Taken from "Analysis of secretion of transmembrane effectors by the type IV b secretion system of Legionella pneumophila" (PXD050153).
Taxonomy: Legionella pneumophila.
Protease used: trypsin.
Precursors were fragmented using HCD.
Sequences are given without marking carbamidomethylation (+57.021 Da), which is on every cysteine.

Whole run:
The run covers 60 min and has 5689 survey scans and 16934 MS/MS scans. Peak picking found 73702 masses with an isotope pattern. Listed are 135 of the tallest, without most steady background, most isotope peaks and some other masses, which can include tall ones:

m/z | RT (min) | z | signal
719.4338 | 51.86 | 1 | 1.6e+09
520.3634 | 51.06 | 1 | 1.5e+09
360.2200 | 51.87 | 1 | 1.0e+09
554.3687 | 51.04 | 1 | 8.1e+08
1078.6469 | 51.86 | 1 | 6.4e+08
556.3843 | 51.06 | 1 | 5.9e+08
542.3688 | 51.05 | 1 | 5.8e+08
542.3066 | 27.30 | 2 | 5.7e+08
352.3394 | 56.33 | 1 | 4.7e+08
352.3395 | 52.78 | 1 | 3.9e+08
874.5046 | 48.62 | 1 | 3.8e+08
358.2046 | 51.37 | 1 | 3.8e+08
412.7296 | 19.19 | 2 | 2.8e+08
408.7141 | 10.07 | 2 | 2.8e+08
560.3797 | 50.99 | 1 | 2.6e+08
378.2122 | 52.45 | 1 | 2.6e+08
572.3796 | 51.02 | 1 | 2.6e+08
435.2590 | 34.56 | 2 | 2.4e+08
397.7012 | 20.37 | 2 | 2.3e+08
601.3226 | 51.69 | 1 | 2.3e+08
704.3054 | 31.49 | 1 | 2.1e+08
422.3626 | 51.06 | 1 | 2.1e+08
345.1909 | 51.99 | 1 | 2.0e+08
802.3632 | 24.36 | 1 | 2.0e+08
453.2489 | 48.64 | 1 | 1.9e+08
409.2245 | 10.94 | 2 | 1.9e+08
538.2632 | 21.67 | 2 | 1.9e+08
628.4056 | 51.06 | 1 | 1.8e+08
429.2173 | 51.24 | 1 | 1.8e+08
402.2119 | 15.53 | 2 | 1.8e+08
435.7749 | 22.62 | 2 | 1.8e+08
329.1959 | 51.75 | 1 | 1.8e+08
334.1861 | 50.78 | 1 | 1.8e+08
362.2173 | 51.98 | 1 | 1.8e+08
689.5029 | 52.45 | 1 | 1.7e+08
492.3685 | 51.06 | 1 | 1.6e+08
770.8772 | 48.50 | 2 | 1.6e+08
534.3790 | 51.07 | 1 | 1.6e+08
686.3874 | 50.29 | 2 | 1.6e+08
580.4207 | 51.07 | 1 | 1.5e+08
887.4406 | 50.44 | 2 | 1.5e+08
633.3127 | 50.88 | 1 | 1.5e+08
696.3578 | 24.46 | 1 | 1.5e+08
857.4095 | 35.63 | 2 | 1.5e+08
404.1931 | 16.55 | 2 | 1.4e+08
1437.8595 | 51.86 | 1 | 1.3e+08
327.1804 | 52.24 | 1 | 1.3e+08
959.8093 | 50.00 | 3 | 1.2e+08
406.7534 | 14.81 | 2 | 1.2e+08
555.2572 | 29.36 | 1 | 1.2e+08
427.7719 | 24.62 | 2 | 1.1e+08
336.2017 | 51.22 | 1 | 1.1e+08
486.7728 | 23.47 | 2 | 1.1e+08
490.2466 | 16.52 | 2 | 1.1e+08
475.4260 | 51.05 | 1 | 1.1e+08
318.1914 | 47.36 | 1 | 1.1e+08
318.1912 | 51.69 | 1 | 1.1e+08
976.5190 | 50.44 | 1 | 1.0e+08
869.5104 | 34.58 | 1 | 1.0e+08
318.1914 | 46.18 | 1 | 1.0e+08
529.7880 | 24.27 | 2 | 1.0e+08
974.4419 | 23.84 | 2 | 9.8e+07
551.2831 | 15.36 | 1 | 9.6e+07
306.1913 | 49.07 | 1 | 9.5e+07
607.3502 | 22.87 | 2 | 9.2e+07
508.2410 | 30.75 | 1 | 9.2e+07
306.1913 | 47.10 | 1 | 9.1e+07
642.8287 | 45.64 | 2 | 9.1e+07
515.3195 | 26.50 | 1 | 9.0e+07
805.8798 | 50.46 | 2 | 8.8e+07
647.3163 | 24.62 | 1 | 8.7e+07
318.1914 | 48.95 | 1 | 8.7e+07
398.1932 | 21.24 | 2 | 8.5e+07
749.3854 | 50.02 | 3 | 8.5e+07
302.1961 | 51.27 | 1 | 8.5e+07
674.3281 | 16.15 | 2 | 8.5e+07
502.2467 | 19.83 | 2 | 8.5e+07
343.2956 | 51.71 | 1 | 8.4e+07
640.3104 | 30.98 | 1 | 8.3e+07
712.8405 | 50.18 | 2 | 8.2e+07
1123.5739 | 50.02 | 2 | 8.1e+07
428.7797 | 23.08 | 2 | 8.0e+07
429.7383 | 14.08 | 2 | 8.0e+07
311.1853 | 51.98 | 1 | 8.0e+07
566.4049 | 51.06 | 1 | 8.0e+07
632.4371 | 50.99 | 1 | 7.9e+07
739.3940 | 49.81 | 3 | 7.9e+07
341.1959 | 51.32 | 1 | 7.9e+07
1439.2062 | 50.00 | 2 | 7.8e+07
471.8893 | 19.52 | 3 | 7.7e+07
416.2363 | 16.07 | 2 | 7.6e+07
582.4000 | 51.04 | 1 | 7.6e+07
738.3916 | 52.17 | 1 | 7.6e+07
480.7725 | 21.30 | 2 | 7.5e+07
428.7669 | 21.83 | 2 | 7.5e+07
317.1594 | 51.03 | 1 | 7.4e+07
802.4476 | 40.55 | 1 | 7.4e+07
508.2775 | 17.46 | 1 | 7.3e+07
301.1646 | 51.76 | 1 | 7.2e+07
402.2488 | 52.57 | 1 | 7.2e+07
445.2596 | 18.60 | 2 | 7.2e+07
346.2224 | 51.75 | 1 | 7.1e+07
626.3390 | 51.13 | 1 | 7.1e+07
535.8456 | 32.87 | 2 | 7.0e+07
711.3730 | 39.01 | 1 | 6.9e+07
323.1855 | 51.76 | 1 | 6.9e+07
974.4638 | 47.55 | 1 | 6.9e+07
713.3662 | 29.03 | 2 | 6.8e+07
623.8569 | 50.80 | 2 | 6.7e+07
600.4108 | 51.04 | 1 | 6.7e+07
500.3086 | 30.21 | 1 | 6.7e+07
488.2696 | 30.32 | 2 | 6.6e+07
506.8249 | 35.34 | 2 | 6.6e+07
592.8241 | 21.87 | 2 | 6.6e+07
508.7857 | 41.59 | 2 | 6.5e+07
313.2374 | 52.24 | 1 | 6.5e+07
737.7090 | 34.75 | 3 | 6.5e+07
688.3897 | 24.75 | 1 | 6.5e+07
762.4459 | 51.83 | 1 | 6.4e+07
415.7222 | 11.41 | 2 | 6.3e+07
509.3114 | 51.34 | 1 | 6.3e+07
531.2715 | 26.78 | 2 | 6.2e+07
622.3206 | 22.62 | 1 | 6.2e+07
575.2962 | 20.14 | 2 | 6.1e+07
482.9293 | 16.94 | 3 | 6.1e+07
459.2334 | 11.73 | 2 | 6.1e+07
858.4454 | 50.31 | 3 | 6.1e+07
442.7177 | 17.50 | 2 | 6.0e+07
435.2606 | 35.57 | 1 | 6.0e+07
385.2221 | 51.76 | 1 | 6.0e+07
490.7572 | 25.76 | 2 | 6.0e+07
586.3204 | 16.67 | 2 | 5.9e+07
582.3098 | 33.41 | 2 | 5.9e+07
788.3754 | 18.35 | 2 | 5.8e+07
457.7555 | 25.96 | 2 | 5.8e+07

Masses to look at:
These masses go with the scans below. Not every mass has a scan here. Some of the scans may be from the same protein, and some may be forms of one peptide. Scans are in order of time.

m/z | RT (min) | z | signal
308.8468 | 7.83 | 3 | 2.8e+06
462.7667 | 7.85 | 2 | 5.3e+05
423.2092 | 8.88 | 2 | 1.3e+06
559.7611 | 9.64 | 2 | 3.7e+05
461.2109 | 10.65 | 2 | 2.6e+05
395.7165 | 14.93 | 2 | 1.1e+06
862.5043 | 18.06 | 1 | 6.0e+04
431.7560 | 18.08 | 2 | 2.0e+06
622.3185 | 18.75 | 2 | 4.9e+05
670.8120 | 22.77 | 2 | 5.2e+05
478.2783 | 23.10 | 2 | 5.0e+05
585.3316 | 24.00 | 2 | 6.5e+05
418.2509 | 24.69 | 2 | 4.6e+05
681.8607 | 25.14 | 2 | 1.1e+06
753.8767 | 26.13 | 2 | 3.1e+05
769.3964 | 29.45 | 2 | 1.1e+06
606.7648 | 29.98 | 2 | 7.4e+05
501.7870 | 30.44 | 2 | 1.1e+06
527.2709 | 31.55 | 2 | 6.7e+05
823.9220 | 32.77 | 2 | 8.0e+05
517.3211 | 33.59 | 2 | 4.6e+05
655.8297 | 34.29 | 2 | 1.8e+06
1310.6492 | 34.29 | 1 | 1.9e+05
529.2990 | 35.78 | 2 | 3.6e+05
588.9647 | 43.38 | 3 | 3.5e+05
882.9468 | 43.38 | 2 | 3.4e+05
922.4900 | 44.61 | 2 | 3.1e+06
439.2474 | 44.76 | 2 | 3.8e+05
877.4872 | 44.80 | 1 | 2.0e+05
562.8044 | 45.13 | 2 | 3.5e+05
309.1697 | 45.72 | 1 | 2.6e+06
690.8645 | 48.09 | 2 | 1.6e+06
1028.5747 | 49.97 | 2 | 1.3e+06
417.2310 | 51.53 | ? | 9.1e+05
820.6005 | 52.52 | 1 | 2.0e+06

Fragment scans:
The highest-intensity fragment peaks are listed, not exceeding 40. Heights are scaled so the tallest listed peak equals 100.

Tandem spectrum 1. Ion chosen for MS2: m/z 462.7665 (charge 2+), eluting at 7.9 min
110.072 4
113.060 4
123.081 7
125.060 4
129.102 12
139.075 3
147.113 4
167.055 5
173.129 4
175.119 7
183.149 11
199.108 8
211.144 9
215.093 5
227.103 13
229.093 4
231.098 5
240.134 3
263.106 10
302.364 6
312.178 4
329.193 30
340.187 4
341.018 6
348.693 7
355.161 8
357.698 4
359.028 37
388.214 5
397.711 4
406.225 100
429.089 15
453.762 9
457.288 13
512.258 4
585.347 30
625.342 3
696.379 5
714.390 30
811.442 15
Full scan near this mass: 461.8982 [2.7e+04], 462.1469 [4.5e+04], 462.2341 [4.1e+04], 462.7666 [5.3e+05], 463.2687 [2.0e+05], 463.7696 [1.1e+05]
Sequences that fit:
- LPEQKPGR (firm)
Peak assignments:
* 175.119 = y1
* 183.149 = a2
* 199.108 = int. PE-28
* 211.144 = b2
* 227.103 = int. PE
* 329.193 = y3
* 340.187 = b3
* 348.693 = y6-18(2+)
* 355.161 = int. PEQ
* 357.698 = y6(2+)
* 397.711 = y7-17(2+)
* 406.225 = y7(2+)
* 453.762 = parent-18(2+)
* 457.288 = y4
* 585.347 = y5
* 696.379 = y6-18
* 714.390 = y6
* 811.442 = y7

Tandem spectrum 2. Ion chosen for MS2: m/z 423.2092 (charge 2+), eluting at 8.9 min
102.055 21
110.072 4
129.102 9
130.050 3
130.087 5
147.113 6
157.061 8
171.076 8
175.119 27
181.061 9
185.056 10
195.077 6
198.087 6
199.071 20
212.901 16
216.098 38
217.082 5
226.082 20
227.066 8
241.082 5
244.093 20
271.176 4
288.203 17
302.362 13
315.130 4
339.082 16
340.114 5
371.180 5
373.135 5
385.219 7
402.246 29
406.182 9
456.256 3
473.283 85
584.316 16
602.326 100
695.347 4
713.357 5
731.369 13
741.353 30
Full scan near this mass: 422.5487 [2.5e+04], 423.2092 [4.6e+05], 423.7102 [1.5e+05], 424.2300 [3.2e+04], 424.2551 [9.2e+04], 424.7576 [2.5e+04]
Sequences that fit:
- NEEANIR (firm)
Peak assignments:
* 102.055 = imm E
* 175.119 = y1
* 216.098 = a2
* 226.082 = b2-18
* 227.066 = b2-17
* 244.093 = b2
* 271.176 = y2-17
* 288.203 = y2
* 315.130 = int. EAN
* 373.135 = b3
* 385.219 = y3-17
* 402.246 = y3
* 456.256 = y4-17
* 473.283 = y4
* 584.316 = y5-18
* 602.326 = y5
* 713.357 = y6-18
* 731.369 = y6

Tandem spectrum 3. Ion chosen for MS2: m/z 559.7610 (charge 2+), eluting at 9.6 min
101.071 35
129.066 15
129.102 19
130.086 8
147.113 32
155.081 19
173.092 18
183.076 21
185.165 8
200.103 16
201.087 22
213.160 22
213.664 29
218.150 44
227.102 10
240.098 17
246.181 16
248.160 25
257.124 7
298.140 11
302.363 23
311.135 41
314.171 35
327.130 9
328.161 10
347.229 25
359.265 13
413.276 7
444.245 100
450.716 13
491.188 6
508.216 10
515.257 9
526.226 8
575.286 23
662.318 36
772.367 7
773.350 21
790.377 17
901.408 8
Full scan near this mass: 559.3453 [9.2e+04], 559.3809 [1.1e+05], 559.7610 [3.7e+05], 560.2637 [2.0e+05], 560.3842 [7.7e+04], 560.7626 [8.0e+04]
Sequences that fit:
- EAQQSMPEAK (firm)
Peak assignments:
* 101.071 = imm Q
* 129.102 = y1-18
* 130.086 = y1-17
* 147.113 = y1
* 173.092 = a2
* 183.076 = b2-18
* 200.103 = int. AQ
* 201.087 = b2
* 218.150 = y2
* 227.102 = int. PE
* 257.124 = int. QQ
* 298.140 = int. PEA
* 311.135 = b3-18
* 328.161 = int. AQQ
* 444.245 = y4
* 450.716 = y8-18(2+)
* 526.226 = b5-18
* 575.286 = y5
* 662.318 = y6
* 772.367 = y7-18
* 773.350 = y7-17
* 790.377 = y7
* 901.408 = y8-17

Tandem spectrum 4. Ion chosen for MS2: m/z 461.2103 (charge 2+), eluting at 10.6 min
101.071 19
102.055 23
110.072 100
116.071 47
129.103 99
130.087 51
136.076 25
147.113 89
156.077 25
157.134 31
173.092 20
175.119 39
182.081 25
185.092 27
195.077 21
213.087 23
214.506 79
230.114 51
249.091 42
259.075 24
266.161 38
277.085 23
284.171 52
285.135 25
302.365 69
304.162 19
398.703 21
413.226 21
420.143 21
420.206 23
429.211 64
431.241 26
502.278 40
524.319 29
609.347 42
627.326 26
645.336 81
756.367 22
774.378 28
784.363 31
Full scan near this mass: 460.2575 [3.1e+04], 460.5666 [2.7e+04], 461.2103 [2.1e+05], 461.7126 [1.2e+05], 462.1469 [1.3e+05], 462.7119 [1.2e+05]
Sequences that fit: no reliable match

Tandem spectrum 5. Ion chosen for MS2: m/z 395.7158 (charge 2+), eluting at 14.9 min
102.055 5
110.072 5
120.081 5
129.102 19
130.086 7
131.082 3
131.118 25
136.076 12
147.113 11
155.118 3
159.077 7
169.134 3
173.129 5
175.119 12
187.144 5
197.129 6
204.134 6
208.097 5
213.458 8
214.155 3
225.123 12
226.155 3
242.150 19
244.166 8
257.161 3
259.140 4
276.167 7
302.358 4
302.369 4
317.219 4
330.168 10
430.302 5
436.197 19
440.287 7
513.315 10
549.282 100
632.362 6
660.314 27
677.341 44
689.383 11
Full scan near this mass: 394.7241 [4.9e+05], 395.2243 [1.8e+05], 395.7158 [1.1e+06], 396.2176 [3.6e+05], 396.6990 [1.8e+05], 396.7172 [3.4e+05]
Sequences that fit:
- TGSDLGLK (fair)
Peak assignments:
* 129.102 = y1-18
* 130.086 = y1-17
* 131.082 = a2
* 147.113 = y1
* 159.077 = b2
* 317.219 = y3
* 430.302 = y4
* 632.362 = y6
* 689.383 = y7

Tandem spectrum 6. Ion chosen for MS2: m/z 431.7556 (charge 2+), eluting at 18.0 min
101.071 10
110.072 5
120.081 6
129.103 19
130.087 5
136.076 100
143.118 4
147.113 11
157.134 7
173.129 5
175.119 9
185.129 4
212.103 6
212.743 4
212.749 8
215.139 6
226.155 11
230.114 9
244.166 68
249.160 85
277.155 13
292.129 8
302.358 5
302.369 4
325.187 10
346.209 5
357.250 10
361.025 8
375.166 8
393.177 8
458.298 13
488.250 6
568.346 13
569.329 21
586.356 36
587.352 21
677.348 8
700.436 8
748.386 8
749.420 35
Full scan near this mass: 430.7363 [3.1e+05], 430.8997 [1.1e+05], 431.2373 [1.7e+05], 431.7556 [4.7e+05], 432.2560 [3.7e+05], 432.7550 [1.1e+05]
Sequences that fit:
- LYQTLPK (firm)
Peak assignments:
* 101.071 = imm Q
* 129.103 = y1-18
* 130.087 = y1-17
* 136.076 = imm Y
* 147.113 = y1
* 212.103 = int. QT-18
* 215.139 = int. TL
* 226.155 = y2-18
* 230.114 = int. QT
* 244.166 = y2
* 249.160 = a2
* 277.155 = b2
* 292.129 = int. YQ
* 357.250 = y3
* 375.166 = int. YQT-18
* 393.177 = int. YQT
* 458.298 = y4
* 488.250 = b4-18
* 568.346 = y5-18
* 569.329 = y5-17
* 586.356 = y5
* 749.420 = y6

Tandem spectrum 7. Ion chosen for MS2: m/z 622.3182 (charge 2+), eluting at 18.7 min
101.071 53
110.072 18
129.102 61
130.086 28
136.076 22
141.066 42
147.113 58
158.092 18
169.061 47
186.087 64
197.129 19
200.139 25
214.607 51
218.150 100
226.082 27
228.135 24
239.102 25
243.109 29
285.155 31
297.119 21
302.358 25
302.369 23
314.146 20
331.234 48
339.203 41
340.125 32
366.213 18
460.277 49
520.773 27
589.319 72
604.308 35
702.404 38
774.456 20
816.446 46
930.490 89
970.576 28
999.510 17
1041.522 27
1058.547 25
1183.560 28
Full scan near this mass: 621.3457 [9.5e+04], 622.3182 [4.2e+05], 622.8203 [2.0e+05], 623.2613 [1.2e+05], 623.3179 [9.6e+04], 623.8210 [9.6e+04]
Sequences that fit:
- ANQNNLEEIAK (firm)
Peak assignments:
* 101.071 = imm Q
* 129.102 = y1-18
* 130.086 = y1-17
* 147.113 = y1
* 158.092 = a2
* 169.061 = b2-17
* 186.087 = b2
* 200.139 = y2-18
* 218.150 = y2
* 228.135 = int. NL
* 243.109 = int. NQ
* 297.119 = b3-17
* 314.146 = b3
* 331.234 = y3
* 460.277 = y4
* 520.773 = y9-18(2+)
* 589.319 = y5
* 702.404 = y6
* 816.446 = y7
* 930.490 = y8
* 1041.522 = y9-17
* 1058.547 = y9

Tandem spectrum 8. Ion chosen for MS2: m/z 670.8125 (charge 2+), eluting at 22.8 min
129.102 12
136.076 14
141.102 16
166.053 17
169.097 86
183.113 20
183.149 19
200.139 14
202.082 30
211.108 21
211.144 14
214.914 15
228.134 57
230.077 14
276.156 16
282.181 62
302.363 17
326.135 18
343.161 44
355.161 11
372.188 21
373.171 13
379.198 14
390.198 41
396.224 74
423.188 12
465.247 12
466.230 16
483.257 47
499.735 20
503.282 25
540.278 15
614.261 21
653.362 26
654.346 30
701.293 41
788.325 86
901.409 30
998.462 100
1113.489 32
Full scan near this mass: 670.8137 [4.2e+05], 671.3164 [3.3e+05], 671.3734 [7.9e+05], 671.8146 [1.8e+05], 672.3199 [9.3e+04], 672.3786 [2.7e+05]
Sequences that fit:
- LNDPLSSGSCYK (firm)
Peak assignments:
* 129.102 = y1-18
* 136.076 = imm Y
* 183.149 = int. PL-28
* 200.139 = a2
* 202.082 = int. ND-28
* 211.108 = b2-17
* 211.144 = int. PL
* 228.134 = b2
* 230.077 = int. ND
* 326.135 = b3-17
* 343.161 = b3
* 423.188 = b4-17
* 499.735 = y9(2+)
* 614.261 = y5
* 701.293 = y6
* 788.325 = y7
* 901.409 = y8
* 998.462 = y9
* 1113.489 = y10

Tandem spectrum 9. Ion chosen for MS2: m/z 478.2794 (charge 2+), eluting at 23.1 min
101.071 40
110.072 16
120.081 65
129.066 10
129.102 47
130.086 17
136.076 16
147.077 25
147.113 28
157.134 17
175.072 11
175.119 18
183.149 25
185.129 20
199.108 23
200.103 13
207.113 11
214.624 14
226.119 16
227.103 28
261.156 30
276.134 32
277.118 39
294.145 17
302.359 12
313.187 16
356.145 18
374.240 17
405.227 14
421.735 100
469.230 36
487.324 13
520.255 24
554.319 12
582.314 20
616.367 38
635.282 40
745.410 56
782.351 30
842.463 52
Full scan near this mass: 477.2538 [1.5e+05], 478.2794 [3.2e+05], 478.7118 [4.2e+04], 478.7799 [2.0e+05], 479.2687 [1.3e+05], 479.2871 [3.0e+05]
Sequences that fit:
- LPEELINK (firm)
Peak assignments:
* 129.102 = y1-18
* 130.086 = y1-17
* 147.113 = y1
* 183.149 = a2
* 199.108 = int. PE-28
* 227.103 = int. PE
* 261.156 = y2
* 356.145 = int. PEE
* 374.240 = y3
* 421.735 = y7(2+)
* 469.230 = b4
* 487.324 = y4
* 554.319 = a5
* 582.314 = b5
* 616.367 = y5
* 745.410 = y6
* 842.463 = y7

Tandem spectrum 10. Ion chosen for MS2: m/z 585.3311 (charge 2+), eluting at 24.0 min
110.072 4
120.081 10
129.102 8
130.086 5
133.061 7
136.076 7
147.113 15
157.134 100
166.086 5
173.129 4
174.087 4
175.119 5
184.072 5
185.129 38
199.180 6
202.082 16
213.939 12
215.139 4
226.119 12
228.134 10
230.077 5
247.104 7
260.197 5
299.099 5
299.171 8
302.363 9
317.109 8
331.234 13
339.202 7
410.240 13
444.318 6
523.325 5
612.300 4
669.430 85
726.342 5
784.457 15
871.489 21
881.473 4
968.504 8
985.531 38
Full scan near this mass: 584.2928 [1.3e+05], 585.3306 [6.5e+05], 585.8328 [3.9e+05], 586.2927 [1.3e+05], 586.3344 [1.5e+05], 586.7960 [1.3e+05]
Sequences that fit:
- ALNSDPQIALK (firm)
Peak assignments:
* 129.102 = y1-18
* 130.086 = y1-17
* 147.113 = y1
* 157.134 = a2
* 174.087 = int. NS-28
* 184.072 = int. NS-18
* 185.129 = b2
* 202.082 = int. NS
* 226.119 = int. PQ
* 228.134 = int. LN
* 260.197 = y2
* 299.099 = int. NSD-18
* 299.171 = b3
* 317.109 = int. NSD
* 331.234 = y3
* 339.202 = int. PQI
* 410.240 = int. PQIA
* 444.318 = y4
* 523.325 = int. PQIAL
* 669.430 = y6
* 726.342 = b7
* 784.457 = y7
* 871.489 = y8
* 968.504 = y9-17
* 985.531 = y9

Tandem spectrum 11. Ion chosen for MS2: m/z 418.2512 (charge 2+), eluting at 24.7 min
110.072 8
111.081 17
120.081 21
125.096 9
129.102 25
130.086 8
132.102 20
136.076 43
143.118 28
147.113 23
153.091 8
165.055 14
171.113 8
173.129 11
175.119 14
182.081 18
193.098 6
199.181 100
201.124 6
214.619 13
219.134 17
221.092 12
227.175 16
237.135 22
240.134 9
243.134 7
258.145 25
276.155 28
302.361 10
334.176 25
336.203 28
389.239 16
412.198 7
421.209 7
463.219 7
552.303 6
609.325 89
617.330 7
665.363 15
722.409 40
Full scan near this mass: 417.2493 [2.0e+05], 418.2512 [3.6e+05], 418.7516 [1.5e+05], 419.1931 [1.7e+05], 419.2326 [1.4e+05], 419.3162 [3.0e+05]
Sequences that fit:
- LLGYIEK (firm)
Peak assignments:
* 129.102 = y1-18
* 130.086 = y1-17
* 136.076 = imm Y
* 143.118 = int. LG-28
* 147.113 = y1
* 171.113 = int. LG
* 193.098 = int. GY-28
* 199.181 = a2
* 221.092 = int. GY
* 227.175 = b2
* 243.134 = int. IE
* 258.145 = y2-18
* 276.155 = y2
* 334.176 = int. LGY
* 389.239 = y3
* 463.219 = int. GYIE
* 552.303 = y4
* 609.325 = y5
* 722.409 = y6

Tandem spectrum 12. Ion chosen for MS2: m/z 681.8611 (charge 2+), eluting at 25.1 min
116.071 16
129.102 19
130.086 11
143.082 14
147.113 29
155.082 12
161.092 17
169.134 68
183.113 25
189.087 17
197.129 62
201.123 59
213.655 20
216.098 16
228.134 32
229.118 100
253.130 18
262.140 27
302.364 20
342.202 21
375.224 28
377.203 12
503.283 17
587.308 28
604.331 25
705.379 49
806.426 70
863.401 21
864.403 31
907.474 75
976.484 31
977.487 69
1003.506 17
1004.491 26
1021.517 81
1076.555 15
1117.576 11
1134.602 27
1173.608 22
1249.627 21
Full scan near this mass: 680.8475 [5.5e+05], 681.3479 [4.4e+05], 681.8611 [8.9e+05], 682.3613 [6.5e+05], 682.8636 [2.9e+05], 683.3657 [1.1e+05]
Sequences that fit:
- LDLNTTTTQLDK (firm)
Peak assignments:
* 129.102 = y1-18
* 130.086 = y1-17
* 147.113 = y1
* 201.123 = a2
* 216.098 = int. NT
* 228.134 = int. LN
* 229.118 = b2
* 262.140 = y2
* 342.202 = b3
* 375.224 = y3
* 503.283 = y4
* 587.308 = y5-17
* 604.331 = y5
* 705.379 = y6
* 806.426 = y7
* 907.474 = y8
* 1003.506 = y9-18
* 1004.491 = y9-17
* 1021.517 = y9
* 1117.576 = y10-17
* 1134.602 = y10
* 1249.627 = y11

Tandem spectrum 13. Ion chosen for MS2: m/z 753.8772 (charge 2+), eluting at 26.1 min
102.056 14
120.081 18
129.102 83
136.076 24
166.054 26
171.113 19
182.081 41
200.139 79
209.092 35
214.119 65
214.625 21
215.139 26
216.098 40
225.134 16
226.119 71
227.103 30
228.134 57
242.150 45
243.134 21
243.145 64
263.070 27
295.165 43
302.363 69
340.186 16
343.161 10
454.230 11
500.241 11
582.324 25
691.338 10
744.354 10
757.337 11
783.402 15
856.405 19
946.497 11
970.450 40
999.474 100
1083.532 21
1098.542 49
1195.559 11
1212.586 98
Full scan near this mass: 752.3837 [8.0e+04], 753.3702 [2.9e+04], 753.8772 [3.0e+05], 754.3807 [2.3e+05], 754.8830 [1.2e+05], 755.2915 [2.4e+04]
Sequences that fit:
- NKPEINSSEVNIY (firm)
Peak assignments:
* 102.056 = imm E
* 136.076 = imm Y
* 182.081 = y1
* 200.139 = int. IN-28
* 209.092 = int. PE-18
* 214.119 = int. VN
* 215.139 = int. EI-28
* 225.134 = b2-18
* 226.119 = b2-17
* 227.103 = int. PE
* 228.134 = int. IN
* 243.134 = int. EI
* 243.145 = b2
* 295.165 = y2
* 340.186 = int. PEI
* 343.161 = int. EVN
* 454.230 = int. PEIN
* 500.241 = b9(2+)
* 582.324 = b5
* 783.402 = b7
* 999.474 = b9
* 1098.542 = b10
* 1195.559 = b11-17
* 1212.586 = b11

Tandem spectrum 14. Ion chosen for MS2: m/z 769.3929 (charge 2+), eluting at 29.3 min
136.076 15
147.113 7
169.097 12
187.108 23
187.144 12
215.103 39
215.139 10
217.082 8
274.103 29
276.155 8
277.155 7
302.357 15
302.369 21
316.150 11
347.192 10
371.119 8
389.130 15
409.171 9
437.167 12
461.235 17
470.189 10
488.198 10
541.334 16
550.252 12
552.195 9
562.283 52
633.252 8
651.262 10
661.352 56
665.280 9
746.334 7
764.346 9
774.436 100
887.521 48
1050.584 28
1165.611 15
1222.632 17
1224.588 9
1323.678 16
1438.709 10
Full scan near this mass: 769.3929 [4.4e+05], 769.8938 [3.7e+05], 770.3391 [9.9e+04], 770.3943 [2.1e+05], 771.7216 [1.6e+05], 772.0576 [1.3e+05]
Sequences that fit:
- TLVNDTAITAEYAR (tentative)
Peak assignments:
* 136.076 = imm Y
* 187.144 = a2
* 215.139 = b2
* 1224.588 = y11
* 1323.678 = y12

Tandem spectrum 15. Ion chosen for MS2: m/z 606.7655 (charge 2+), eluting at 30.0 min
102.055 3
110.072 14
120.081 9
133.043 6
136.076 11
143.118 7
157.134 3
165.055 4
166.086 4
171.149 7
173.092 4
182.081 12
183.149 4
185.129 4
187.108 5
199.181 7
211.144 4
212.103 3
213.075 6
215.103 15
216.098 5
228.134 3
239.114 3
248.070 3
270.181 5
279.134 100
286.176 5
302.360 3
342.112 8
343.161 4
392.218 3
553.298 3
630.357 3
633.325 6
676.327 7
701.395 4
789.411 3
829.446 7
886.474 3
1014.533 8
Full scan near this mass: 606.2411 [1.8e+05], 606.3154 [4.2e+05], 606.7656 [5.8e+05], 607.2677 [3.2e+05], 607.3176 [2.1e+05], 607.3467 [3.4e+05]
Sequences that fit:
- LNDPLSSGSCY (good)
Peak assignments:
* 133.043 = imm C(cam)
* 136.076 = imm Y
* 182.081 = y1
* 228.134 = b2
* 342.112 = y2
* 343.161 = b3
* 553.298 = b5

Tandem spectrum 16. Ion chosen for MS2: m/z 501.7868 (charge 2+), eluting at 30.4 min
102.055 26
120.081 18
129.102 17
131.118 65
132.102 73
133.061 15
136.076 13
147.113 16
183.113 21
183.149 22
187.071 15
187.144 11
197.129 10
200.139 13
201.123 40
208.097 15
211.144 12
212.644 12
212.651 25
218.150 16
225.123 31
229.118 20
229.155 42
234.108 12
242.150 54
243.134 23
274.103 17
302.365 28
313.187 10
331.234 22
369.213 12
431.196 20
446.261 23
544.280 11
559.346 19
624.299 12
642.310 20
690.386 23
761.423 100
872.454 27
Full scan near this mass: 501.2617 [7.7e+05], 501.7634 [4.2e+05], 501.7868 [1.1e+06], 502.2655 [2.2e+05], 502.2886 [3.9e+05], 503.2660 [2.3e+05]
Sequences that fit:
- LQAMIDLAK (firm)
Peak assignments:
* 129.102 = y1-18
* 147.113 = y1
* 200.139 = y2-18
* 201.123 = y2-17
* 218.150 = y2
* 225.123 = b2-17
* 242.150 = b2
* 313.187 = b3
* 331.234 = y3
* 431.196 = int. AMID
* 446.261 = y4
* 559.346 = y5
* 690.386 = y6
* 761.423 = y7
* 872.454 = y8-17

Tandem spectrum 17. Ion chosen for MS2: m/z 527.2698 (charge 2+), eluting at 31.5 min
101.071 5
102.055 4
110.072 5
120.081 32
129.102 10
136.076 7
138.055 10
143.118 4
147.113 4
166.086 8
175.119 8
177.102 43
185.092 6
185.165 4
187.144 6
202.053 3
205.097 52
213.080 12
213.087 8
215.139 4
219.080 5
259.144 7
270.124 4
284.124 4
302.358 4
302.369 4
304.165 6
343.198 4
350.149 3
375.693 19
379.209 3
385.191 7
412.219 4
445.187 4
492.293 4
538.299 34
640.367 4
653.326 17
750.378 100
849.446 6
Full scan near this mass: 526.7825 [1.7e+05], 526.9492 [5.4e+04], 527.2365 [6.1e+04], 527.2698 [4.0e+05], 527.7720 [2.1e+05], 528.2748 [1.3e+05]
Sequences that fit:
- GFVPDSYLR (good)
Peak assignments:
* 120.081 = imm F
* 136.076 = imm Y
* 175.119 = y1
* 177.102 = a2
* 185.092 = int. PD-28
* 205.097 = b2
* 213.087 = int. PD
* 304.165 = b3
* 375.693 = y6(2+)
* 538.299 = y4
* 653.326 = y5
* 750.378 = y6
* 849.446 = y7

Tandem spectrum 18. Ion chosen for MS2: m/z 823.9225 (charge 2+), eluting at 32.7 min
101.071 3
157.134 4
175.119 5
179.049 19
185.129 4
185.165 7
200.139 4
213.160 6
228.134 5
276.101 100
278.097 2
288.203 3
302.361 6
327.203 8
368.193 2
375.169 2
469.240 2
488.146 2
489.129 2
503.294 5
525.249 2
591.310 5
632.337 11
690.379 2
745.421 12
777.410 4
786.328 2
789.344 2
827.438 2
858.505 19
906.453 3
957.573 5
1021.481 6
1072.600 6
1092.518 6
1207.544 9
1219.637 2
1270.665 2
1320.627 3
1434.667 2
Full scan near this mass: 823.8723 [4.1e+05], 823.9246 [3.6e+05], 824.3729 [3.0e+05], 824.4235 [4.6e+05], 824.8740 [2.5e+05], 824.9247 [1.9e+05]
Sequences that fit:
- VLNLDADESVSSELR (good)
Peak assignments:
* 175.119 = y1
* 185.165 = a2
* 213.160 = b2
* 288.203 = y2
* 327.203 = b3
* 591.310 = y5
* 690.379 = y6
* 777.410 = y7
* 906.453 = y8
* 1021.481 = y9
* 1092.518 = y10
* 1207.544 = y11
* 1320.627 = y12
* 1434.667 = y13

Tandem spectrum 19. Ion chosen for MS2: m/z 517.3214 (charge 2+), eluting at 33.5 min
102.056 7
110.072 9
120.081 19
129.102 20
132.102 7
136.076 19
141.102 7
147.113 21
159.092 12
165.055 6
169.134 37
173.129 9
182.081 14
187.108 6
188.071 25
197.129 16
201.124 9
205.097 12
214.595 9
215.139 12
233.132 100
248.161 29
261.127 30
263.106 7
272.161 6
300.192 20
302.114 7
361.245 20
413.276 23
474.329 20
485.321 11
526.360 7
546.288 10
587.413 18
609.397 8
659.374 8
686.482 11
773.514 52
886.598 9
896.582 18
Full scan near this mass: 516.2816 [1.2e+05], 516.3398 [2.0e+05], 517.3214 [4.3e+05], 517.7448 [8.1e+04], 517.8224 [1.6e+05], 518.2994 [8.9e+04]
Sequences that fit:
- M[+15.9949]LSVIIITK (firm)
Peak assignments:
* 129.102 = y1-18
* 147.113 = y1
* 173.129 = int. LS-28
* 187.108 = int. SV
* 197.129 = b2-64
* 201.124 = int. LS
* 215.139 = int. IT
* 233.132 = a2
* 248.161 = y2
* 261.127 = b2
* 300.192 = int. LSV
* 361.245 = y3
* 413.276 = int. LSVI
* 474.329 = y4
* 485.321 = parent-64(2+)
* 587.413 = y5
* 609.397 = b6-64
* 686.482 = y6
* 773.514 = y7
* 886.598 = y8

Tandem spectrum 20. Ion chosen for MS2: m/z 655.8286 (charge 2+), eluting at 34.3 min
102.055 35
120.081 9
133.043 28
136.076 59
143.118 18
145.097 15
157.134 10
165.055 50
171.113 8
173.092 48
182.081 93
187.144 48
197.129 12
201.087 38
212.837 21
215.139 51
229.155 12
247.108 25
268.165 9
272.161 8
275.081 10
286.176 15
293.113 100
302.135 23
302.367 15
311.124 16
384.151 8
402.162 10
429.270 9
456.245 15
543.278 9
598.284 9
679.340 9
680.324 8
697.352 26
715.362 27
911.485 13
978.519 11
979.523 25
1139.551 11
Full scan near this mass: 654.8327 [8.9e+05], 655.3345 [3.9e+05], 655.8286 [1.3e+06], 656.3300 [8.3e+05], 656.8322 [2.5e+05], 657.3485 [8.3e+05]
Sequences that fit:
- TLVNDTAITAEY (good)
Peak assignments:
* 102.055 = imm E
* 136.076 = imm Y
* 145.097 = int. TA-28
* 173.092 = int. TA
* 182.081 = y1
* 187.144 = a2
* 197.129 = b2-18
* 201.087 = int. AE
* 215.139 = b2
* 268.165 = int. TAI-18
* 286.176 = int. TAI
* 293.113 = y2-18
* 302.135 = int. TAE
* 311.124 = y2
* 402.162 = int. NDTA
* 543.278 = b5
* 697.352 = b7-18
* 715.362 = b7
* 911.485 = b9-18

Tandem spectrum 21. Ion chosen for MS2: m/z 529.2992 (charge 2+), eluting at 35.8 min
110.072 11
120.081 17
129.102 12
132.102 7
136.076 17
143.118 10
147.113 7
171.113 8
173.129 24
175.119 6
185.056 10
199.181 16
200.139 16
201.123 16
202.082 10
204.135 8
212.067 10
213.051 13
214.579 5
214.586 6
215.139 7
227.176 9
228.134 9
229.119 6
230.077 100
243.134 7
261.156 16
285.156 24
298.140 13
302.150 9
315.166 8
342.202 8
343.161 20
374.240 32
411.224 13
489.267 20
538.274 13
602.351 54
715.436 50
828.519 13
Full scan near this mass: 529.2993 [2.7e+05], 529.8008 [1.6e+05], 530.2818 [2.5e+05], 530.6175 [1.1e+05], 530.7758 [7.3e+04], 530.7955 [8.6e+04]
Sequences that fit:
- DNIIIDLGGK (firm)
Peak assignments:
* 129.102 = y1-18
* 143.118 = int. LG-28
* 147.113 = y1
* 171.113 = int. LG
* 199.181 = int. II-28
* 200.139 = int. NI-28
* 201.123 = int. ID-28
* 202.082 = a2
* 204.135 = y2
* 212.067 = b2-18
* 213.051 = b2-17
* 227.176 = int. II
* 228.134 = int. NI
* 229.119 = int. ID
* 230.077 = b2
* 261.156 = y3
* 315.166 = a3
* 342.202 = int. IID
* 343.161 = b3
* 374.240 = y4
* 489.267 = y5
* 602.351 = y6
* 715.436 = y7
* 828.519 = y8

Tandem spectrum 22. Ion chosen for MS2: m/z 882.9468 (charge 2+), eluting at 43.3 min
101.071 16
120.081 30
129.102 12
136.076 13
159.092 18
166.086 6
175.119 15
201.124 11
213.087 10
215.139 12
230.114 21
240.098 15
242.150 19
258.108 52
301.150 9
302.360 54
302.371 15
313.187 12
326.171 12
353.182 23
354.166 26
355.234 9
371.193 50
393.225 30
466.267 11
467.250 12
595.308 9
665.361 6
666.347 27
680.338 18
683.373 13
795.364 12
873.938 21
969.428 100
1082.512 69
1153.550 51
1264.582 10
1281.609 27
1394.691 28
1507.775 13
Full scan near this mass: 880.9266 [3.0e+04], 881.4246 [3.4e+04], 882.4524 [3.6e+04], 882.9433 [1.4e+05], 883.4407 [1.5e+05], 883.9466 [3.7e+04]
Sequences that fit:
- QEILQAISSDTADAFR (firm)
Peak assignments:
* 101.071 = a1
* 120.081 = imm F
* 175.119 = y1
* 201.124 = int. IS
* 230.114 = a2
* 240.098 = b2-18
* 242.150 = int. LQ
* 258.108 = b2
* 313.187 = int. LQA
* 353.182 = b3-18
* 354.166 = b3-17
* 355.234 = int. ILQ
* 371.193 = b3
* 393.225 = y3
* 466.267 = b4-18
* 467.250 = b4-17
* 595.308 = b5-17
* 665.361 = b6-18
* 666.347 = b6-17
* 680.338 = y6
* 683.373 = b6
* 795.364 = y7
* 873.938 = parent-18(2+)
* 969.428 = y9
* 1082.512 = y10
* 1153.550 = y11
* 1264.582 = y12-17
* 1281.609 = y12
* 1394.691 = y13
* 1507.775 = y14

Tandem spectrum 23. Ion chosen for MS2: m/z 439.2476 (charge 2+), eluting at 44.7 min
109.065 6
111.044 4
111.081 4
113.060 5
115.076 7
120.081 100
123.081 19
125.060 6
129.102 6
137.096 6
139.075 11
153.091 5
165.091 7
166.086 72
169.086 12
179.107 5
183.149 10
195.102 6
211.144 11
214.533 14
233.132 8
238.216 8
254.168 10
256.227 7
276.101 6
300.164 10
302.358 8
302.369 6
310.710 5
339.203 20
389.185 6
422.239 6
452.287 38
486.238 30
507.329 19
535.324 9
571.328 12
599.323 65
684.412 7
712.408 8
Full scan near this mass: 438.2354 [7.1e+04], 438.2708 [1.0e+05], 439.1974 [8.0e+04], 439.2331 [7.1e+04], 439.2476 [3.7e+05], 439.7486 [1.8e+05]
Sequences that fit:
- IPIQM[+15.9949]IF (good)
Peak assignments:
* 120.081 = imm F
* 166.086 = y1
* 183.149 = a2
* 211.144 = b2
* 276.101 = int. QM[+15.9949]
* 339.203 = int. PIQ
* 389.185 = int. IQM[+15.9949]
* 452.287 = b4
* 486.238 = int. PIQM[+15.9949]
* 535.324 = b5-64
* 571.328 = a5
* 599.323 = b5
* 684.412 = a6
* 712.408 = b6

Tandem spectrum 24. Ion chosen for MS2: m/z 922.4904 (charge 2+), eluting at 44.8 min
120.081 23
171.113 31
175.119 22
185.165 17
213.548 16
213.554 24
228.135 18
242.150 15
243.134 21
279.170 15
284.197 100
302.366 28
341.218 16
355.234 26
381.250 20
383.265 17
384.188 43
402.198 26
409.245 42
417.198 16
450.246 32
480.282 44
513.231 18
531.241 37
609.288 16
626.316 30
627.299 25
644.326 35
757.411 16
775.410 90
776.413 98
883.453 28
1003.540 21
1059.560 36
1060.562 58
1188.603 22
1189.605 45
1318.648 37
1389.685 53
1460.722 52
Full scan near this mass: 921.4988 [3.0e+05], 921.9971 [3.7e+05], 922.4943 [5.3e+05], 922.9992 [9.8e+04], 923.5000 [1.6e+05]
Sequences that fit: not identified

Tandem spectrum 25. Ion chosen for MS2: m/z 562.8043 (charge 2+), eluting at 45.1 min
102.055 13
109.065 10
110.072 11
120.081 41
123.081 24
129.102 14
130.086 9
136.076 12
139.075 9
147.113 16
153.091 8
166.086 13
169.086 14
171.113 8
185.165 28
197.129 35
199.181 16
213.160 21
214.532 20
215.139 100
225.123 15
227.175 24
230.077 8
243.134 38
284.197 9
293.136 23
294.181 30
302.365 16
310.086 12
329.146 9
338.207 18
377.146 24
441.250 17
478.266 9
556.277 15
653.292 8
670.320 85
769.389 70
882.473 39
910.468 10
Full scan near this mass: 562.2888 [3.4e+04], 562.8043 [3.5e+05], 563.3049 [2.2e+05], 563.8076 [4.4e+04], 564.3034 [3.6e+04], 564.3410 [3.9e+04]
Sequences that fit:
- ELLVNDFFK (firm)
Peak assignments:
* 102.055 = a1
* 120.081 = imm F
* 129.102 = y1-18
* 130.086 = y1-17
* 147.113 = y1
* 185.165 = int. LV-28
* 199.181 = int. LL-28
* 213.160 = int. LV
* 215.139 = a2
* 225.123 = b2-18
* 227.175 = int. LL
* 230.077 = int. ND
* 243.134 = b2
* 294.181 = y2
* 329.146 = int. VND
* 338.207 = b3-18
* 377.146 = int. NDF
* 441.250 = y3
* 556.277 = y4
* 653.292 = y5-17
* 670.320 = y5
* 769.389 = y6
* 882.473 = y7

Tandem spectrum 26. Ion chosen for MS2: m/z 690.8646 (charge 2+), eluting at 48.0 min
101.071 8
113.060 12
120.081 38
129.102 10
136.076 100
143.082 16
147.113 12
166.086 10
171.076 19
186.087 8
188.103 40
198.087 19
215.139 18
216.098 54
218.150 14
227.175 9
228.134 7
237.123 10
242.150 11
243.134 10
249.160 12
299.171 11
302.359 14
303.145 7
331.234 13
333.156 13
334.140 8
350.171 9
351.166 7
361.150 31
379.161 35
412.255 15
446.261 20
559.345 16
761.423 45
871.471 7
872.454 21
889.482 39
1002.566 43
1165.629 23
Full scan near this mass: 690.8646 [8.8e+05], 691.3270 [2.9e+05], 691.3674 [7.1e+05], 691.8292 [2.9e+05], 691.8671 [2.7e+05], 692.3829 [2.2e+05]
Against scan 16, this peptide measures about 378.16 Da heavier. Recurring here: that scan's y1, y2, y3, y4, y5 and y7.
Sequences that fit:
- NTYLQAMIDLAK (firm)
Peak assignments:
* 101.071 = imm Q
* 129.102 = y1-18
* 136.076 = imm Y
* 147.113 = y1
* 188.103 = a2
* 198.087 = b2-18
* 216.098 = b2
* 218.150 = y2
* 242.150 = int. LQ
* 331.234 = y3
* 351.166 = a3
* 361.150 = b3-18
* 379.161 = b3
* 446.261 = y4
* 559.345 = y5
* 761.423 = y7
* 871.471 = y8-18
* 872.454 = y8-17
* 889.482 = y8
* 1002.566 = y9
* 1165.629 = y10

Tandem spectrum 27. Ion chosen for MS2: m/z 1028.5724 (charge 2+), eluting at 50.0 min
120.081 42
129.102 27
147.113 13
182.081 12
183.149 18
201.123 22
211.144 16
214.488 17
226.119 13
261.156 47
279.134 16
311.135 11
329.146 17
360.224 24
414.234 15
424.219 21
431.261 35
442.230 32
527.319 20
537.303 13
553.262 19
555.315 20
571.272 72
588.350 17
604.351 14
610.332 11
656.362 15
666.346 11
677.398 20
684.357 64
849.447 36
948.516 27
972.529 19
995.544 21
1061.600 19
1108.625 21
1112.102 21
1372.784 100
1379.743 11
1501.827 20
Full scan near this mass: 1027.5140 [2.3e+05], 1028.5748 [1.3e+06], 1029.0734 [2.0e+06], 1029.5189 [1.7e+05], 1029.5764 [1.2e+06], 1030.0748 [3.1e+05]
Sequences that fit:
- IPSGSLEPTLLVGDFVAVNK (firm)
Peak assignments:
* 120.081 = imm F
* 129.102 = y1-18
* 147.113 = y1
* 183.149 = a2
* 201.123 = int. SL
* 211.144 = b2
* 261.156 = y2
* 329.146 = int. PSGS
* 360.224 = y3
* 414.234 = y4-17
* 424.219 = b5-18
* 431.261 = y4
* 442.230 = b5
* 527.319 = a6
* 537.303 = b6-18
* 555.315 = b6
* 571.272 = int. PSGSLE
* 656.362 = a7
* 666.346 = b7-18
* 677.398 = y6
* 684.357 = b7
* 849.447 = y8
* 948.516 = y9
* 995.544 = b10
* 1061.600 = y10
* 1108.625 = b11
* 1372.784 = y13
* 1379.743 = b14
* 1501.827 = y14

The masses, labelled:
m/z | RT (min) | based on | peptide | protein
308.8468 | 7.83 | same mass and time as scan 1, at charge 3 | LPEQKPGR | lepB-1
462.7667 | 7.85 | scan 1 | LPEQKPGR | lepB-1
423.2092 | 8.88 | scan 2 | NEEANIR | Lipopolysaccharide biosynthesis glycosyltransferase (Q5ZXB1)
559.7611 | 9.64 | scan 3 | EAQQSMPEAK | Protoporphyrinogen oxidase (A0AAP3HAC0)
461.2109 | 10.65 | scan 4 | unlabelled | -
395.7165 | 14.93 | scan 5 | TGSDLGLK (uncertain) | -
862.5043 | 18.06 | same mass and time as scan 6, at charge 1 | LYQTLPK | Protoporphyrinogen oxidase (A0AAP3HAC0)
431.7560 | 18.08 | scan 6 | LYQTLPK | Protoporphyrinogen oxidase (A0AAP3HAC0)
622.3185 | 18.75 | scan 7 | ANQNNLEEIAK | Protein kinase domain containing protein (A0A2S6EYQ6)
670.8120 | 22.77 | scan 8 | LNDPLSSGSCYK | Protoporphyrinogen oxidase (A0AAP3HAC0)
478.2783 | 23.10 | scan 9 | LPEELINK | ceg5
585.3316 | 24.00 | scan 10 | ALNSDPQIALK | ceg5
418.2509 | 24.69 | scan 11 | LLGYIEK | Protein kinase domain containing protein (A0A2S6EYQ6)
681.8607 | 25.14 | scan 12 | LDLNTTTTQLDK | secB
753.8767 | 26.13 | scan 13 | NKPEINSSEVNIY | Protein kinase domain containing protein (A0A2S6EYQ6)
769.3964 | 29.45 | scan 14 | TLVNDTAITAEYAR (uncertain) | Protoporphyrinogen oxidase (A0AAP3HAC0), if the peptide is right
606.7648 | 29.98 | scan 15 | LNDPLSSGSCY | Protoporphyrinogen oxidase (A0AAP3HAC0)
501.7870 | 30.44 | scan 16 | LQAMIDLAK | Protoporphyrinogen oxidase (A0AAP3HAC0)
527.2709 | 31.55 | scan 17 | GFVPDSYLR | lepB-1
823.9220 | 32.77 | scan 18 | VLNLDADESVSSELR | Lipopolysaccharide biosynthesis glycosyltransferase (Q5ZXB1)
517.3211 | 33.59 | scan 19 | M[+15.9949]LSVIIITK | Lipopolysaccharide biosynthesis glycosyltransferase (Q5ZXB1)
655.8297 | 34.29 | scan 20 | TLVNDTAITAEY | Protoporphyrinogen oxidase (A0AAP3HAC0)
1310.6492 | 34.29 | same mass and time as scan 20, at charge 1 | TLVNDTAITAEY | Protoporphyrinogen oxidase (A0AAP3HAC0)
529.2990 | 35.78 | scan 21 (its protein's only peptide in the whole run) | DNIIIDLGGK | nusA (rests on one peptide)
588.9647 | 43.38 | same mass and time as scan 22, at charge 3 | QEILQAISSDTADAFR | Lipopolysaccharide biosynthesis glycosyltransferase (Q5ZXB1)
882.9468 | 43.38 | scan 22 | QEILQAISSDTADAFR | Lipopolysaccharide biosynthesis glycosyltransferase (Q5ZXB1)
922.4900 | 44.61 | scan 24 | unlabelled | -
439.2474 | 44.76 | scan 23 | IPIQM[+15.9949]IF | Lipopolysaccharide biosynthesis glycosyltransferase (Q5ZXB1)
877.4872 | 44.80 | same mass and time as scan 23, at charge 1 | IPIQM[+15.9949]IF | Lipopolysaccharide biosynthesis glycosyltransferase (Q5ZXB1)
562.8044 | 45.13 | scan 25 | ELLVNDFFK | ceg5
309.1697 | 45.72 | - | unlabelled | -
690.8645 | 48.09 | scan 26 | NTYLQAMIDLAK | Protoporphyrinogen oxidase (A0AAP3HAC0)
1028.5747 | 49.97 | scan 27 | IPSGSLEPTLLVGDFVAVNK | lepB-1
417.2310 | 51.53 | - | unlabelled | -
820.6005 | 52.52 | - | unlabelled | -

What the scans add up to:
- Scans 1, 17 and 27: 3 peptides of Signal peptidase I (lepB-1, Q5ZUD3). These scans cover residues 39-46, 74-93 and 225-233 of its 260 residues.
- Scans 2, 18, 19, 22 and 23: 5 peptides of Lipopolysaccharide biosynthesis glycosyltransferase (lpg0821, Q5ZXB1). These scans cover residues 1-16 and 74-111 of its 259 residues.
- Scans 3, 6, 8, 15, 16, 20 and 26: 7 peptides of Protoporphyrinogen oxidase (O6C86_00045, A0AAP3HAC0). These scans cover residues 143-152, 230-241, 251-269 and 372-383 of its 395 residues. Scan 14 may belong here too.
- Scans 7, 11 and 13: 3 peptides of Protein kinase domain containing protein (C3928_09700, A0A2S6EYQ6). These scans cover residues 95-107, 260-270 and 695-701 of its 931 residues.
- Scans 9, 10 and 25: 3 peptides of Dot/Icm T4SS effector Ceg5 (ceg5, A0AAN5T1E9). These scans cover residues 70-89 and 280-287 of its 317 residues.